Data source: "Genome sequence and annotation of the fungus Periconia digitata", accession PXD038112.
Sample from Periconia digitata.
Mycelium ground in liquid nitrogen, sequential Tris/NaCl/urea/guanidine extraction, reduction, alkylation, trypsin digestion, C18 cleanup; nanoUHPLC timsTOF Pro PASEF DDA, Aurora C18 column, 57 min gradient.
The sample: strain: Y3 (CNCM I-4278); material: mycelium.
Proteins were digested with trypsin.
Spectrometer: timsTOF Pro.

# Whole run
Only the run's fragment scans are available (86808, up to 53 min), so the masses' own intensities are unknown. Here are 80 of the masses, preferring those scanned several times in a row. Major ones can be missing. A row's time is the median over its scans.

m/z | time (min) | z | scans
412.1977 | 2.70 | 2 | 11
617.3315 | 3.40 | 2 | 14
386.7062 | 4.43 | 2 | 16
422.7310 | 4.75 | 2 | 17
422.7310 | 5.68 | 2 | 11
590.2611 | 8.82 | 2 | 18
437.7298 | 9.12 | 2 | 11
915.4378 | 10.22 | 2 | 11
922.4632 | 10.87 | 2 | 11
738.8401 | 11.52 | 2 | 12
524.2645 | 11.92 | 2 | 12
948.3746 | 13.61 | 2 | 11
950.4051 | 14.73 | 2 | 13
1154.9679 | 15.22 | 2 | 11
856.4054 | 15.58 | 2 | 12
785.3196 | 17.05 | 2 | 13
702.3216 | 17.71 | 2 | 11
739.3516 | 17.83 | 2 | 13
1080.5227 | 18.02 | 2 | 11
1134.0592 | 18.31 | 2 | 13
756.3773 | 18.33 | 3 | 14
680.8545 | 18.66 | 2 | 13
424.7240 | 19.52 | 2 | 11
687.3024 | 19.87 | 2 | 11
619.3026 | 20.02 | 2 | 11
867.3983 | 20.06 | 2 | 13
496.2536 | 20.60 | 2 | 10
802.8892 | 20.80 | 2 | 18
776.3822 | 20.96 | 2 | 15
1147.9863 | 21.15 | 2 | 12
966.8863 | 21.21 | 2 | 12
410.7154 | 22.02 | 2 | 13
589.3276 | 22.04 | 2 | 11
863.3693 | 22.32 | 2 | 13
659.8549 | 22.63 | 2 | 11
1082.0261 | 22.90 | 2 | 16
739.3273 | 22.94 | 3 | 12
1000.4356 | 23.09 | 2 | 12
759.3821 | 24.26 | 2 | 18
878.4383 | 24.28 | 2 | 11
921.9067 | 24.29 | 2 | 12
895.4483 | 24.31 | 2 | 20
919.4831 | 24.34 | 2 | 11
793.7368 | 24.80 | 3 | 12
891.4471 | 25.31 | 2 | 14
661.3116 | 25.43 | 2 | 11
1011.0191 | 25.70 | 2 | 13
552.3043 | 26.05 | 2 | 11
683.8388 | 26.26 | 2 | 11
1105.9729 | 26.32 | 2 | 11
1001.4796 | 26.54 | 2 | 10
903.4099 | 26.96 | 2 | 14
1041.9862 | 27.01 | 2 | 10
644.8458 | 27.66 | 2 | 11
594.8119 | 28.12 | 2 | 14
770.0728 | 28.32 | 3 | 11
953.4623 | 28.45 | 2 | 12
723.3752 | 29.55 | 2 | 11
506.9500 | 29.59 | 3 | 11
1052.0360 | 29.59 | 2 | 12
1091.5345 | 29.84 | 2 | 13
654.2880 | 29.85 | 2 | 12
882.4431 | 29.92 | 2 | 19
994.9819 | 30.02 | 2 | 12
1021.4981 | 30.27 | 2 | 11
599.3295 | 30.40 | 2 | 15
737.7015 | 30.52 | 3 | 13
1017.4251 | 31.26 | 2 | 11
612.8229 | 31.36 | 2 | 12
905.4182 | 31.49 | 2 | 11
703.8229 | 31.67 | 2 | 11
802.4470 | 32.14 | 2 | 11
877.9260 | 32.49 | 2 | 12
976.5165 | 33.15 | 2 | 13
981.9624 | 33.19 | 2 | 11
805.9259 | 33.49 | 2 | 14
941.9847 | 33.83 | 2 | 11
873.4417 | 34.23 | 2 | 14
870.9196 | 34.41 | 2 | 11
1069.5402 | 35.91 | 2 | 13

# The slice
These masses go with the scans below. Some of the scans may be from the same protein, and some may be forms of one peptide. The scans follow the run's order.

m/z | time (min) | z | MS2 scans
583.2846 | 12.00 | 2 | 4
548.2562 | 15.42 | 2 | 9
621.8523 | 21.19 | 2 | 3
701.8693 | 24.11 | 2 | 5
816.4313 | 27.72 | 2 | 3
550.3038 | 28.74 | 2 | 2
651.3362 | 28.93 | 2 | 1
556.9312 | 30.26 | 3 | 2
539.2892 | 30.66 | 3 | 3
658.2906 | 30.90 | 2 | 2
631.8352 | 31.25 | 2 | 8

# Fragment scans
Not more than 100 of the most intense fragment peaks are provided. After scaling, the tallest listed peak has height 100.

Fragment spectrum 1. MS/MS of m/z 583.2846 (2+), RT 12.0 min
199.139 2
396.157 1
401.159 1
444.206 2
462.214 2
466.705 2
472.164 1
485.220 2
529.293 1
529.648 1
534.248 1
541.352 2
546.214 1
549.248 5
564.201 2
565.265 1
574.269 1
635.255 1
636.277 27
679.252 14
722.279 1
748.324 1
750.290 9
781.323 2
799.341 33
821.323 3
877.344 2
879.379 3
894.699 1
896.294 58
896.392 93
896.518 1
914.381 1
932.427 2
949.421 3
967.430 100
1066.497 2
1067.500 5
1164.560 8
Rank 1: VVAPYSSEDAK
Match confidence: 0.99
Source protein: Pyruvate dehydrogenase E1 component subunit beta (PDIGIT_LOCUS13560, A0A9W4XQC4)
Ion assignments: 462.214 y4, 549.248 y5, 636.277 y6, 799.341 y7, 896.392 y8, 967.430 y9, 1066.497 y10, 444.206 y4-H2O, 781.323 y7-H2O, 949.421 y9-H2O, 679.252 internal PYSSED

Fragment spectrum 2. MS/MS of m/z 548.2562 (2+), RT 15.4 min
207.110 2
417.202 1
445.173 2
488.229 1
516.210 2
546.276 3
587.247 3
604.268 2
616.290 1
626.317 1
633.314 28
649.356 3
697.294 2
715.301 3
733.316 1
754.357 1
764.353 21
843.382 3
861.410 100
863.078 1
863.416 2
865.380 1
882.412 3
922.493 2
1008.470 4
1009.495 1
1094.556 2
Rank 1: SFPMSEAAQK
Match confidence: 0.80
Source protein: Pyruvate dehydrogenase E1 component subunit beta (PDIGIT_LOCUS13560, A0A9W4XQC4), if the peptide is right
Ion assignments: 633.314 y6, 764.353 y7, 861.410 y8, 1008.470 y9, 616.290 y6-NH3, 207.110 a2, 445.173 internal PMSE, 516.210 internal PMSEA, 587.247 internal PMSEAA

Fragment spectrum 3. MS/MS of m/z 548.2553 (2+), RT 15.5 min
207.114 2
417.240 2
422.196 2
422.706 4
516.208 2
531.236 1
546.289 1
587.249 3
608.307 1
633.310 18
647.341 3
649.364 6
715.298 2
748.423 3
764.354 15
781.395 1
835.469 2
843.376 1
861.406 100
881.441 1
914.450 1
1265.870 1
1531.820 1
Rank 1: SFPMSEAAQK
Match confidence: 0.99
Source protein: Pyruvate dehydrogenase E1 component subunit beta (PDIGIT_LOCUS13560, A0A9W4XQC4)
Ion assignments: 417.240 y4, 546.289 y5, 633.310 y6, 764.354 y7, 861.406 y8, 422.196 y8-H2O++, 207.114 a2, 516.208 internal PMSEA

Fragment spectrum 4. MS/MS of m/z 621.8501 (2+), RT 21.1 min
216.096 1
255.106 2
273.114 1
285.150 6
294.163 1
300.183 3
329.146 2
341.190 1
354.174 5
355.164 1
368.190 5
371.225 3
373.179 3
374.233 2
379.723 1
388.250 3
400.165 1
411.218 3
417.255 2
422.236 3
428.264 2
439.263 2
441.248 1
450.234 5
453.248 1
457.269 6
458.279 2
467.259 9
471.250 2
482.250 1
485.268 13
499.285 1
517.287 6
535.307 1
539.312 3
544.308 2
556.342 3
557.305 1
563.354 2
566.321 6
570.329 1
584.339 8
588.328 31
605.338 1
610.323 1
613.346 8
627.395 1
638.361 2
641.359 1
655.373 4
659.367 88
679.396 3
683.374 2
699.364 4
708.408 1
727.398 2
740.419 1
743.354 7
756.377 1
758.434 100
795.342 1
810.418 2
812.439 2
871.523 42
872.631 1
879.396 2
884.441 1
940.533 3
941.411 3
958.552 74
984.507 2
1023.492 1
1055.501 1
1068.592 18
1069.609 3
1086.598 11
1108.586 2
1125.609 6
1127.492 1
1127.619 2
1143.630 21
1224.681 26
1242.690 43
Rank 1: VGQSLVAAEQLK
Match confidence: 0.99
Source protein: Pyruvate dehydrogenase E1 component subunit beta (PDIGIT_LOCUS13560, A0A9W4XQC4)
Ion assignments: 388.250 y3, 517.287 y4, 588.328 y5, 659.367 y6, 758.434 y7, 379.723 y7++, 871.523 y8, 958.552 y9, 1086.598 y10, 1143.630 y11, 285.150 b3, 485.268 b5, 584.339 b6, 655.373 b7, 371.225 y3-NH3, 499.285 y4-H2O, 570.329 y5-H2O, 641.359 y6-H2O, 740.419 y7-H2O, 940.533 y9-H2O, 1068.592 y10-H2O, 1125.609 y11-H2O, 354.174 b4-H2O, 355.164 b4-NH3, 467.259 b5-H2O, 566.321 b6-H2O, 708.408 b8-H2O, 556.342 a6, 613.346 prec-NH3++, 1242.690 prec, 216.096 internal QS, 329.146 internal AEQ

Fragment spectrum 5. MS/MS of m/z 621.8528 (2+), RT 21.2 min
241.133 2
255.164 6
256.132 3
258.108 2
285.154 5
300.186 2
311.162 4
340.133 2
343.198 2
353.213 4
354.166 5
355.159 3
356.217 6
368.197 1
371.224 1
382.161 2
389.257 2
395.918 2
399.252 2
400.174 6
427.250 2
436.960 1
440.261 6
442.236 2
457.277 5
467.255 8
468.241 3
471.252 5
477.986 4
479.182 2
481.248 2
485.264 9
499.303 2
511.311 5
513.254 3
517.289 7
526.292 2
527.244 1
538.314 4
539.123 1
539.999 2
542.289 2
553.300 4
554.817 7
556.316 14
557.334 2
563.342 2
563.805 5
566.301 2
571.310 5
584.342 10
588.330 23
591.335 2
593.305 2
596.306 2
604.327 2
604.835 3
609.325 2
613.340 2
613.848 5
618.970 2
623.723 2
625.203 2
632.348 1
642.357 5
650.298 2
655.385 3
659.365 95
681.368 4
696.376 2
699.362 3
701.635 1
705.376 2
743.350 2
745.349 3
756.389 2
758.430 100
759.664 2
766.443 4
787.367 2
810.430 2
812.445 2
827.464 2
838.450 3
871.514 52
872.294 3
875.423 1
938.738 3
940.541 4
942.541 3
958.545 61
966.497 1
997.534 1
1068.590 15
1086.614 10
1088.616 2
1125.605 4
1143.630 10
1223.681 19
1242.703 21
The same precursor as scan 4 and at about the same time. The peaks in common include scan 4's y4, y5, y6, y7, y8, y9, y10 and y11.
Rank 1: VGQSLVAAEQLK
Match confidence: 0.99
Source protein: Pyruvate dehydrogenase E1 component subunit beta (PDIGIT_LOCUS13560, A0A9W4XQC4)
Ion assignments: 517.289 y4, 588.330 y5, 659.365 y6, 758.430 y7, 871.514 y8, 958.545 y9, 1086.614 y10, 1143.630 y11, 285.154 b3, 485.264 b5, 584.342 b6, 655.385 b7, 371.224 y3-NH3, 571.310 y5-NH3, 427.250 y8-H2O++, 940.541 y9-H2O, 1068.590 y10-H2O, 1125.605 y11-H2O, 563.805 y11-NH3++, 355.159 b4-NH3, 467.255 b5-H2O, 468.241 b5-NH3, 966.497 b10-NH3, 613.340 prec-NH3++, 258.108 internal EQ

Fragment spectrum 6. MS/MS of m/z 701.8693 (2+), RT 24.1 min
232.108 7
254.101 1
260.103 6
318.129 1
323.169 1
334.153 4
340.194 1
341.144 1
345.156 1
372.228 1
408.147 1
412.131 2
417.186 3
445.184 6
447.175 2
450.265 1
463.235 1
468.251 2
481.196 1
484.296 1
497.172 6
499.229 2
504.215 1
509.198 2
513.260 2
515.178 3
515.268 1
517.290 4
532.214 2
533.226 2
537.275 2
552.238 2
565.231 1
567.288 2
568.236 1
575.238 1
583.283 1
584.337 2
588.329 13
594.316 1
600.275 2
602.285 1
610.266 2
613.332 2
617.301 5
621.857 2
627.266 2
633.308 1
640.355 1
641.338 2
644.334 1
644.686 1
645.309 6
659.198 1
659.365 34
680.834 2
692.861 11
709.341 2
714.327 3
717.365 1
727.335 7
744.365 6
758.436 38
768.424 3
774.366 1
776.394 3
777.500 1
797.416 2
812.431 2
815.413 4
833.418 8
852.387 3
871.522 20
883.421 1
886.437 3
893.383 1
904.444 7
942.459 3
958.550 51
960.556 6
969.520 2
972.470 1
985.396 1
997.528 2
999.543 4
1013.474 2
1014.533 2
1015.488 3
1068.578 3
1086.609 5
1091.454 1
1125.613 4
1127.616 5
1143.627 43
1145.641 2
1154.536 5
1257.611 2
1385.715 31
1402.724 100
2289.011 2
Compared with scan 5, the neutral mass is about 160.03 Da heavier. Shared peaks include scan 5's y4, y5, y6, y7, y8, y9, y10 and y11. Moved by the same mass: that scan's b3 to 445.184 (b4 here), b5 to 645.309 (b6 here), b6 to 744.365 (b7 here), b7 to 815.413 (b8 here).
Rank 1: C(cam)VGQSLVAAEQLK
Match confidence: 0.99
Source protein: Pyruvate dehydrogenase E1 component subunit beta (PDIGIT_LOCUS13560, A0A9W4XQC4)
Ion assignments: 517.290 y4, 588.329 y5, 659.365 y6, 758.436 y7, 871.522 y8, 958.550 y9, 1086.609 y10, 1143.627 y11, 621.857 y12++, 260.103 b2, 445.184 b4, 532.214 b5, 645.309 b6, 744.365 b7, 815.413 b8, 886.437 b9, 1015.488 b10, 1068.578 y10-H2O, 1125.613 y11-H2O, 613.332 y12-NH3++, 515.178 b5-NH3, 727.335 b7-NH3, 232.108 a2, 417.186 a4, 617.301 a6, 692.861 prec-H2O++, 1402.724 prec

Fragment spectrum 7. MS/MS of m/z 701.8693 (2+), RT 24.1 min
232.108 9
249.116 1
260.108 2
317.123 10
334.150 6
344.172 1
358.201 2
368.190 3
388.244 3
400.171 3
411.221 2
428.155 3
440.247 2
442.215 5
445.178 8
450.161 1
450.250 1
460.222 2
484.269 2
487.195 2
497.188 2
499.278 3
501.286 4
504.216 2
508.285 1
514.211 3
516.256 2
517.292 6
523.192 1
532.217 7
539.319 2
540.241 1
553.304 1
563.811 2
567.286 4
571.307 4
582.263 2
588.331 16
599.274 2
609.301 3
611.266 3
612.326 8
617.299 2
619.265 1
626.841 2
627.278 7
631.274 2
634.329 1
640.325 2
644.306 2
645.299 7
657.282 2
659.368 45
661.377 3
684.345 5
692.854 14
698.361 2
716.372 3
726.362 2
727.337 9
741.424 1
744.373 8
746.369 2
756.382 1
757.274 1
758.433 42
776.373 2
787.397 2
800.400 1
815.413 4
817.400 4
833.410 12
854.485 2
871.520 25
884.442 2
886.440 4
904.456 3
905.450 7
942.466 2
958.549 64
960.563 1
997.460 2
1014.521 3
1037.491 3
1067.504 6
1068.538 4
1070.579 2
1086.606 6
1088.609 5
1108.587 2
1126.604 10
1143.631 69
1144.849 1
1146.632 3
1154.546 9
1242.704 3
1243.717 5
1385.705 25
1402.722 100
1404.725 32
Same precursor as scan 6 and at about the same time. Shared peaks include that scan's y4, y5, y6, y7, y8, y9, y10 and y11.
Rank 1: C(cam)VGQSLVAAEQLK
Match confidence: 0.99
Source protein: Pyruvate dehydrogenase E1 component subunit beta (PDIGIT_LOCUS13560, A0A9W4XQC4)
Ion assignments: 517.292 y4, 588.331 y5, 659.368 y6, 758.433 y7, 871.520 y8, 958.549 y9, 1086.606 y10, 1143.631 y11, 1242.704 y12, 260.108 b2, 317.123 b3, 445.178 b4, 532.217 b5, 645.299 b6, 744.373 b7, 815.413 b8, 886.440 b9, 499.278 y4-H2O, 571.307 y5-NH3, 741.424 y7-NH3, 854.485 y8-NH3, 1126.604 y11-NH3, 563.811 y11-NH3++, 428.155 b4-NH3, 514.211 b5-H2O, 627.278 b6-H2O, 726.362 b7-H2O, 727.337 b7-NH3, 997.460 b10-H2O, 232.108 a2, 716.372 a7, 692.854 prec-H2O++, 1402.722 prec

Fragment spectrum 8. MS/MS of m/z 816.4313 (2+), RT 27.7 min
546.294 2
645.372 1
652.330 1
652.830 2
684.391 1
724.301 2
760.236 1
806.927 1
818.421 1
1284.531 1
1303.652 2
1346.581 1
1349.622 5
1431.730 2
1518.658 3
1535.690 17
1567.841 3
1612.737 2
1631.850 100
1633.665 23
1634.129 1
Rank 1: SIKPM(ox)DVEGIVNSVK
Match confidence: 0.60
Source protein: Pyruvate dehydrogenase E1 component subunit beta (PDIGIT_LOCUS13560, A0A9W4XQC4), if the peptide is right
Ion assignments: 1303.652 y12, 652.330 y12++, 1431.730 y13, 652.830 y12++ iso1

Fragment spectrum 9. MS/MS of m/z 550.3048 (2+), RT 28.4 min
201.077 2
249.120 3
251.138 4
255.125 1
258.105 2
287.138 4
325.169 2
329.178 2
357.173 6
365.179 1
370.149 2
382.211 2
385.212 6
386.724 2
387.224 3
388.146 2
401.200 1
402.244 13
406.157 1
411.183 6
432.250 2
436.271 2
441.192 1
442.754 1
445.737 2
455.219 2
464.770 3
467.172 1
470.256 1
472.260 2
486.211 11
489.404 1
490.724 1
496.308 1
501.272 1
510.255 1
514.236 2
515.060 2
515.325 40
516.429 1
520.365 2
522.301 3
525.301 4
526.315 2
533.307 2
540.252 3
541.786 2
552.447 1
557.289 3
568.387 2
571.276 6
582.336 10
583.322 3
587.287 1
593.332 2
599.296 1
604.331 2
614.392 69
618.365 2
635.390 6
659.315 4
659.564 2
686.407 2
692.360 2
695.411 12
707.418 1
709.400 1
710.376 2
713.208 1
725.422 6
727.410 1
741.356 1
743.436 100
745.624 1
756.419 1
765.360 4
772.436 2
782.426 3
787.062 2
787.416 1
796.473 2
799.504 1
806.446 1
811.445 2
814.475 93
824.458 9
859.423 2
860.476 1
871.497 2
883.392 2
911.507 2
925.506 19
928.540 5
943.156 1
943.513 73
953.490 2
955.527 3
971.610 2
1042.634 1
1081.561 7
Rank 1: GVEAEVLNLR
Match confidence: 0.99
Source protein: Pyruvate dehydrogenase E1 component subunit beta (PDIGIT_LOCUS13560, A0A9W4XQC4)
Ion assignments: 402.244 y3, 515.325 y4, 614.392 y5, 743.436 y6, 814.475 y7, 943.513 y8, 472.260 y8++, 357.173 b4, 486.211 b5, 385.212 y3-NH3, 725.422 y6-H2O, 796.473 y7-H2O, 329.178 a4, 541.786 prec-NH3++

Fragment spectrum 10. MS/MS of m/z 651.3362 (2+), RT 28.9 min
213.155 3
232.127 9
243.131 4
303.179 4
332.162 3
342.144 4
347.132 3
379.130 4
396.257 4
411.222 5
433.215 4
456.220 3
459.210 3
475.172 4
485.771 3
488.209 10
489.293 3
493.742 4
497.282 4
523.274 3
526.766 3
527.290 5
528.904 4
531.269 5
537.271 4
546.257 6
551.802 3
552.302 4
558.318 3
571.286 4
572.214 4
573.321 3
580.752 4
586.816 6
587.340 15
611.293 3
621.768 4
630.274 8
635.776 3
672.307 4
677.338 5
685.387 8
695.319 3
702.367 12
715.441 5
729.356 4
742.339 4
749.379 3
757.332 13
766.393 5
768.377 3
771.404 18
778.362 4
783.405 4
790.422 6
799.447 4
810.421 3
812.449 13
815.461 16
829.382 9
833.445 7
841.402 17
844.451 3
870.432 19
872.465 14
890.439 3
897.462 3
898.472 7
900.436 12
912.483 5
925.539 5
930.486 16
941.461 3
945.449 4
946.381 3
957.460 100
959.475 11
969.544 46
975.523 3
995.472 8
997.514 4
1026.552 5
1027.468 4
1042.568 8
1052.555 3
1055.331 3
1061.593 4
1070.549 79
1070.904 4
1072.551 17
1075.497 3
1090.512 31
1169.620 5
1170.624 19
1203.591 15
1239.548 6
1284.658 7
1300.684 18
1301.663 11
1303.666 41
Rank 1: SIKPMDVEGIVN
Match confidence: 0.25
Source protein: Pyruvate dehydrogenase E1 component subunit beta (PDIGIT_LOCUS13560, A0A9W4XQC4), if the peptide is right
Ion assignments: 232.127 y2, 531.269 y5, 771.404 b7, 900.436 b8, 957.460 b9, 1070.549 b10, 1169.620 b11, 1052.555 b10-H2O, 526.766 b10-H2O++, 1301.663 prec

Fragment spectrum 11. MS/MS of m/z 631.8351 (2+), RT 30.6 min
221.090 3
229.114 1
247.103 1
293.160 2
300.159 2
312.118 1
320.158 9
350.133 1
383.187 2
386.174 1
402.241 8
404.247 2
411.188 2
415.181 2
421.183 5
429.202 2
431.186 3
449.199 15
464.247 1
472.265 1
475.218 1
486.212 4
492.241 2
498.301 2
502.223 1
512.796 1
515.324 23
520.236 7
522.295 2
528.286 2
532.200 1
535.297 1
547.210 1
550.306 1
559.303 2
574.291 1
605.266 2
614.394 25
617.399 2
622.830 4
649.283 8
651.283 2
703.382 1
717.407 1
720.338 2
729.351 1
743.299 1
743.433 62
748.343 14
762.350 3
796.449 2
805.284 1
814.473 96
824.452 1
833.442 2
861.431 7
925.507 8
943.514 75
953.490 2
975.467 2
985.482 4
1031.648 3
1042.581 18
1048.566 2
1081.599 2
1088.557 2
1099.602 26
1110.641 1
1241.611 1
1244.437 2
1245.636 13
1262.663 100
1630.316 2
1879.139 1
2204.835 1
Relative to scan 9, this peptide measures about 163.06 Da heavier. Shared peaks include that scan's y3, y4, y5, y6, y7, y8 and y8++. Moved by the same mass: scan 9's b4 to 520.236 (b5 here), b5 to 649.283 (b6 here).
Rank 1: YGVEAEVLNLR
Match confidence: 0.99
Source protein: Pyruvate dehydrogenase E1 component subunit beta (PDIGIT_LOCUS13560, A0A9W4XQC4)
Ion assignments: 402.241 y3, 515.324 y4, 614.394 y5, 743.433 y6, 814.473 y7, 943.514 y8, 472.265 y8++, 1042.581 y9, 1099.602 y10, 550.306 y10++, 221.090 b2, 320.158 b3, 449.199 b4, 520.236 b5, 649.283 b6, 748.343 b7, 861.431 b8, 975.467 b9, 1088.557 b10, 498.301 y4-NH3, 796.449 y7-H2O, 925.507 y8-H2O, 512.796 y9-H2O++, 1081.599 y10-H2O, 431.186 b4-H2O, 502.223 b5-H2O, 492.241 a5, 622.830 prec-H2O++, 1262.663 prec

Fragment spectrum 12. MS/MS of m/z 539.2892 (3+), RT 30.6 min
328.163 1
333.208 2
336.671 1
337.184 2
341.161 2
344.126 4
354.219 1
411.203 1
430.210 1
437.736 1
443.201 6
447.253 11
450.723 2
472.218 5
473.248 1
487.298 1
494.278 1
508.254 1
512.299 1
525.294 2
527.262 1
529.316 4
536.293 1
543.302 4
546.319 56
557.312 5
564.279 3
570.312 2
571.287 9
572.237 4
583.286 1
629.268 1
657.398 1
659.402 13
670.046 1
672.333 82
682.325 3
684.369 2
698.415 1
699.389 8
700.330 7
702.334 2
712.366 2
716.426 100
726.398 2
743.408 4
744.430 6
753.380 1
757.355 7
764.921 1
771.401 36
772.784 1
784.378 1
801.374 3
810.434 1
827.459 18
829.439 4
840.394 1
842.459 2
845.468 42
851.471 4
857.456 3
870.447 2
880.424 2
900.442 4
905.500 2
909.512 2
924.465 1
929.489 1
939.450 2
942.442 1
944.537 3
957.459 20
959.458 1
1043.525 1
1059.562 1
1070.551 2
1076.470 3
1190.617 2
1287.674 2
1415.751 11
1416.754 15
Rank 1: SIKPMDVEGIVNSVK
Match confidence: 0.99
Source protein: Pyruvate dehydrogenase E1 component subunit beta (PDIGIT_LOCUS13560, A0A9W4XQC4)
Ion assignments: 333.208 y3, 447.253 y4, 546.319 y5, 659.402 y6, 716.426 y7, 845.468 y8, 944.537 y9, 1059.562 y10, 1190.617 y11, 1415.751 y13, 764.921 y14++, 557.312 b5, 672.333 b6, 336.671 b6++, 771.401 b7, 900.442 b8, 450.723 b8++, 957.459 b9, 1070.551 b10, 698.415 y7-H2O, 699.389 y7-NH3, 827.459 y8-H2O, 328.163 b6-NH3++, 939.450 b9-H2O, 527.262 b10-NH3++, 529.316 a5, 743.408 a7, 344.126 internal PMD, 472.218 internal KPMD, 572.237 internal PMDVE, 1416.754 y13 iso1

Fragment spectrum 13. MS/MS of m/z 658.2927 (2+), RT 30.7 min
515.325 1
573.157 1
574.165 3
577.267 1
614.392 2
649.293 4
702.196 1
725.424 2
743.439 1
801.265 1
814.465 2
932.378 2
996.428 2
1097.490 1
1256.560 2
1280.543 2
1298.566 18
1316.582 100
Rank 1: YGVEAEVLNLR + an iron(III) ion in place of three protons (+52.911 Da) (site open)
Match confidence: 0.40
Source protein: Pyruvate dehydrogenase E1 component subunit beta (PDIGIT_LOCUS13560, A0A9W4XQC4), if the peptide is right
Ion assignments: 515.325 y4, 614.392 y5, 743.439 y6, 814.465 y7, 996.428 y8, 573.157 b5, 702.196 b6, 801.265 b7, 725.424 y6-H2O, 649.293 prec-H2O++

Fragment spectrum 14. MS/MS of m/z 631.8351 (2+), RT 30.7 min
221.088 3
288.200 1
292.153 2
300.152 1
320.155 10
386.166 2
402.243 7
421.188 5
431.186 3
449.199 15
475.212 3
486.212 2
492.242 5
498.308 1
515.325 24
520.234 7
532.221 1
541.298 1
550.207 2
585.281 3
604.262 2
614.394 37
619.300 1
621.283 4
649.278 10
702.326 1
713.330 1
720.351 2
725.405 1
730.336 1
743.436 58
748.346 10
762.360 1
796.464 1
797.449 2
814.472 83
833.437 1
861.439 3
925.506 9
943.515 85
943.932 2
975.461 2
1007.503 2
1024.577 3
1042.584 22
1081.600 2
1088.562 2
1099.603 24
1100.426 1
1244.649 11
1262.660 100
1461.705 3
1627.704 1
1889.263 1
The same precursor as scan 11 and at about the same time. Shared peaks include that scan's y3, y4, y5, y6, y7, y8, y9 and y10.
Rank 1: YGVEAEVLNLR
Match confidence: 0.99
Source protein: Pyruvate dehydrogenase E1 component subunit beta (PDIGIT_LOCUS13560, A0A9W4XQC4)
Ion assignments: 288.200 y2, 402.243 y3, 515.325 y4, 614.394 y5, 743.436 y6, 814.472 y7, 943.515 y8, 1042.584 y9, 1099.603 y10, 221.088 b2, 320.155 b3, 449.199 b4, 520.234 b5, 649.278 b6, 748.346 b7, 861.439 b8, 975.461 b9, 1088.562 b10, 796.464 y7-H2O, 797.449 y7-NH3, 925.506 y8-H2O, 1024.577 y9-H2O, 1081.600 y10-H2O, 541.298 y10-H2O++, 431.186 b4-H2O, 730.336 b7-H2O, 492.242 a5, 621.283 a6, 720.351 a7, 833.437 a8, 1262.660 prec, 300.152 internal VEA

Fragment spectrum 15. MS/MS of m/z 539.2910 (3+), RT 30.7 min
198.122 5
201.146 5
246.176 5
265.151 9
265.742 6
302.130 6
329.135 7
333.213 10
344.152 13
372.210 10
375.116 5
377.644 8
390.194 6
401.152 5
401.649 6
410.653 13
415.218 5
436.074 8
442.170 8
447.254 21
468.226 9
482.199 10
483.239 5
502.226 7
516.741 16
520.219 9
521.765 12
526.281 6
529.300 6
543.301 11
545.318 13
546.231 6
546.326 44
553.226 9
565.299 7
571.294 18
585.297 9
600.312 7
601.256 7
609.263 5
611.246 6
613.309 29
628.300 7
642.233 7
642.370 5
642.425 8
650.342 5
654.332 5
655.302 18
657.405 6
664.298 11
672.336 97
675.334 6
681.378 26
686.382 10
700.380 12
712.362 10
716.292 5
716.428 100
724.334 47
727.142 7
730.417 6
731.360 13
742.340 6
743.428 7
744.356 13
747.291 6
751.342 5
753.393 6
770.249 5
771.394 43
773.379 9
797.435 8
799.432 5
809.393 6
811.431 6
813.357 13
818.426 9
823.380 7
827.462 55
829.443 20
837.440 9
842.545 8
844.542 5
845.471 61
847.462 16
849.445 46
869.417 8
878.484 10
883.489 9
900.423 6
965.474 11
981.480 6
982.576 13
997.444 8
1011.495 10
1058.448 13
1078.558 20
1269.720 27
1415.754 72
The same precursor as scan 12 and at about the same time. The peaks in common include that scan's b6, y3, y4, y5, y7, y8 and y13.
Rank 1: SIKPMDVEGIVNSVK
Match confidence: 0.99
Source protein: Pyruvate dehydrogenase E1 component subunit beta (PDIGIT_LOCUS13560, A0A9W4XQC4)
Ion assignments: 333.213 y3, 447.254 y4, 546.326 y5, 716.428 y7, 845.471 y8, 1415.754 y13, 672.336 b6, 529.300 y5-NH3, 265.151 y5-NH3++, 827.462 y8-H2O, 654.332 b6-H2O, 753.393 b7-H2O

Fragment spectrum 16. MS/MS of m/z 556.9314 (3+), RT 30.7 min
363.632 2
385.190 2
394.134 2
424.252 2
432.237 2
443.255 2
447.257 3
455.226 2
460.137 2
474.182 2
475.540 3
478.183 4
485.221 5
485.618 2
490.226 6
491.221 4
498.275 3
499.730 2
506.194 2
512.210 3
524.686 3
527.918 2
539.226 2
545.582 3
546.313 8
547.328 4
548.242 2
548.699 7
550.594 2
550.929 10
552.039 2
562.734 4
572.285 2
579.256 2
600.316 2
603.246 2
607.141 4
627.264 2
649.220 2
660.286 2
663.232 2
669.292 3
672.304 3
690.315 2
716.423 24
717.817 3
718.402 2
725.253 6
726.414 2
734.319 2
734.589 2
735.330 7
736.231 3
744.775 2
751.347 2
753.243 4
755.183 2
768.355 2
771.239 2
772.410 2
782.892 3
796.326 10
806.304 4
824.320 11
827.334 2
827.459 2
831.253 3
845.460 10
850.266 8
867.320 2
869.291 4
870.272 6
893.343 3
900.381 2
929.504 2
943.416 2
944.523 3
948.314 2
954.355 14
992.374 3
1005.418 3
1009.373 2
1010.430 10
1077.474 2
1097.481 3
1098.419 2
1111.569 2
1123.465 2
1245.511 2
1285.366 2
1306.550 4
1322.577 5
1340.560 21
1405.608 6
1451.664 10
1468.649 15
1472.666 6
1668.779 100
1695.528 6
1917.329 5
Compared with scan 15, the neutral mass is about 52.92 Da heavier. Recurring here: scan 15's y4, y5, y7 and y8. Moved by the same mass: scan 15's b6 to 725.253, y13 to 1468.649.
Rank 1: SIKPMDVEGIVNSVK with an iron(III) ion in place of three protons (+52.911 Da); the site is not settled
Match confidence: 0.90
Source protein: Pyruvate dehydrogenase E1 component subunit beta (PDIGIT_LOCUS13560, A0A9W4XQC4)
Ion assignments: 447.257 y4, 546.313 y5, 716.423 y7, 845.460 y8, 944.523 y9, 1340.560 y12, 1468.649 y13, 490.226 y13+++, 527.918 y14+++, 725.253 b6, 824.320 b7, 1123.465 b10, 827.459 y8-H2O, 1322.577 y12-H2O, 1451.664 y13-NH3, 806.304 b7-H2O, 992.374 b9-H2O, 603.246 b11-NH3++, 660.286 b12-NH3++, 1405.608 b13-H2O, 550.929 prec-H2O+++

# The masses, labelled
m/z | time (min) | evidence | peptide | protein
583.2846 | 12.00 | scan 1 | VVAPYSSEDAK | Pyruvate dehydrogenase E1 component subunit beta (A0A9W4XQC4)
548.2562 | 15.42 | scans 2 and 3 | SFPMSEAAQK | Pyruvate dehydrogenase E1 component subunit beta (A0A9W4XQC4)
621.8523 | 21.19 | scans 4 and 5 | VGQSLVAAEQLK | Pyruvate dehydrogenase E1 component subunit beta (A0A9W4XQC4)
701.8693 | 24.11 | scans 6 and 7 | C(cam)VGQSLVAAEQLK | Pyruvate dehydrogenase E1 component subunit beta (A0A9W4XQC4)
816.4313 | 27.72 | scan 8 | SIKPM(ox)DVEGIVNSVK (uncertain) | Pyruvate dehydrogenase E1 component subunit beta (A0A9W4XQC4), if the peptide is right
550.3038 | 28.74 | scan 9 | GVEAEVLNLR | Pyruvate dehydrogenase E1 component subunit beta (A0A9W4XQC4)
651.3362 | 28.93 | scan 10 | SIKPMDVEGIVN (only a guess) | Pyruvate dehydrogenase E1 component subunit beta (A0A9W4XQC4), if the peptide is right
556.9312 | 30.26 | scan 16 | SIKPMDVEGIVNSVK + an iron(III) ion in place of three protons (+52.911 Da) (site open) | Pyruvate dehydrogenase E1 component subunit beta (A0A9W4XQC4)
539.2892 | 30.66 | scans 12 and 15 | SIKPMDVEGIVNSVK | Pyruvate dehydrogenase E1 component subunit beta (A0A9W4XQC4)
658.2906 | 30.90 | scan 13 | YGVEAEVLNLR and an iron(III) ion in place of three protons (+52.911 Da), position not fixed by the fragments (only a guess) | Pyruvate dehydrogenase E1 component subunit beta (A0A9W4XQC4), if the peptide is right
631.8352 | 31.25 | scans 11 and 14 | YGVEAEVLNLR | Pyruvate dehydrogenase E1 component subunit beta (A0A9W4XQC4)

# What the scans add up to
- Scans 1, 3, 4, 5, 6, 7, 9, 11, 12, 14, 15 and 16: 7 peptides of Pyruvate dehydrogenase E1 component subunit beta (PDIGIT_LOCUS13560, A0A9W4XQC4). These scans cover residues 191-201, 226-235, 262-274 and 277-302 of its 376 residues. Scans 2, 8, 10 and 13 may belong here too.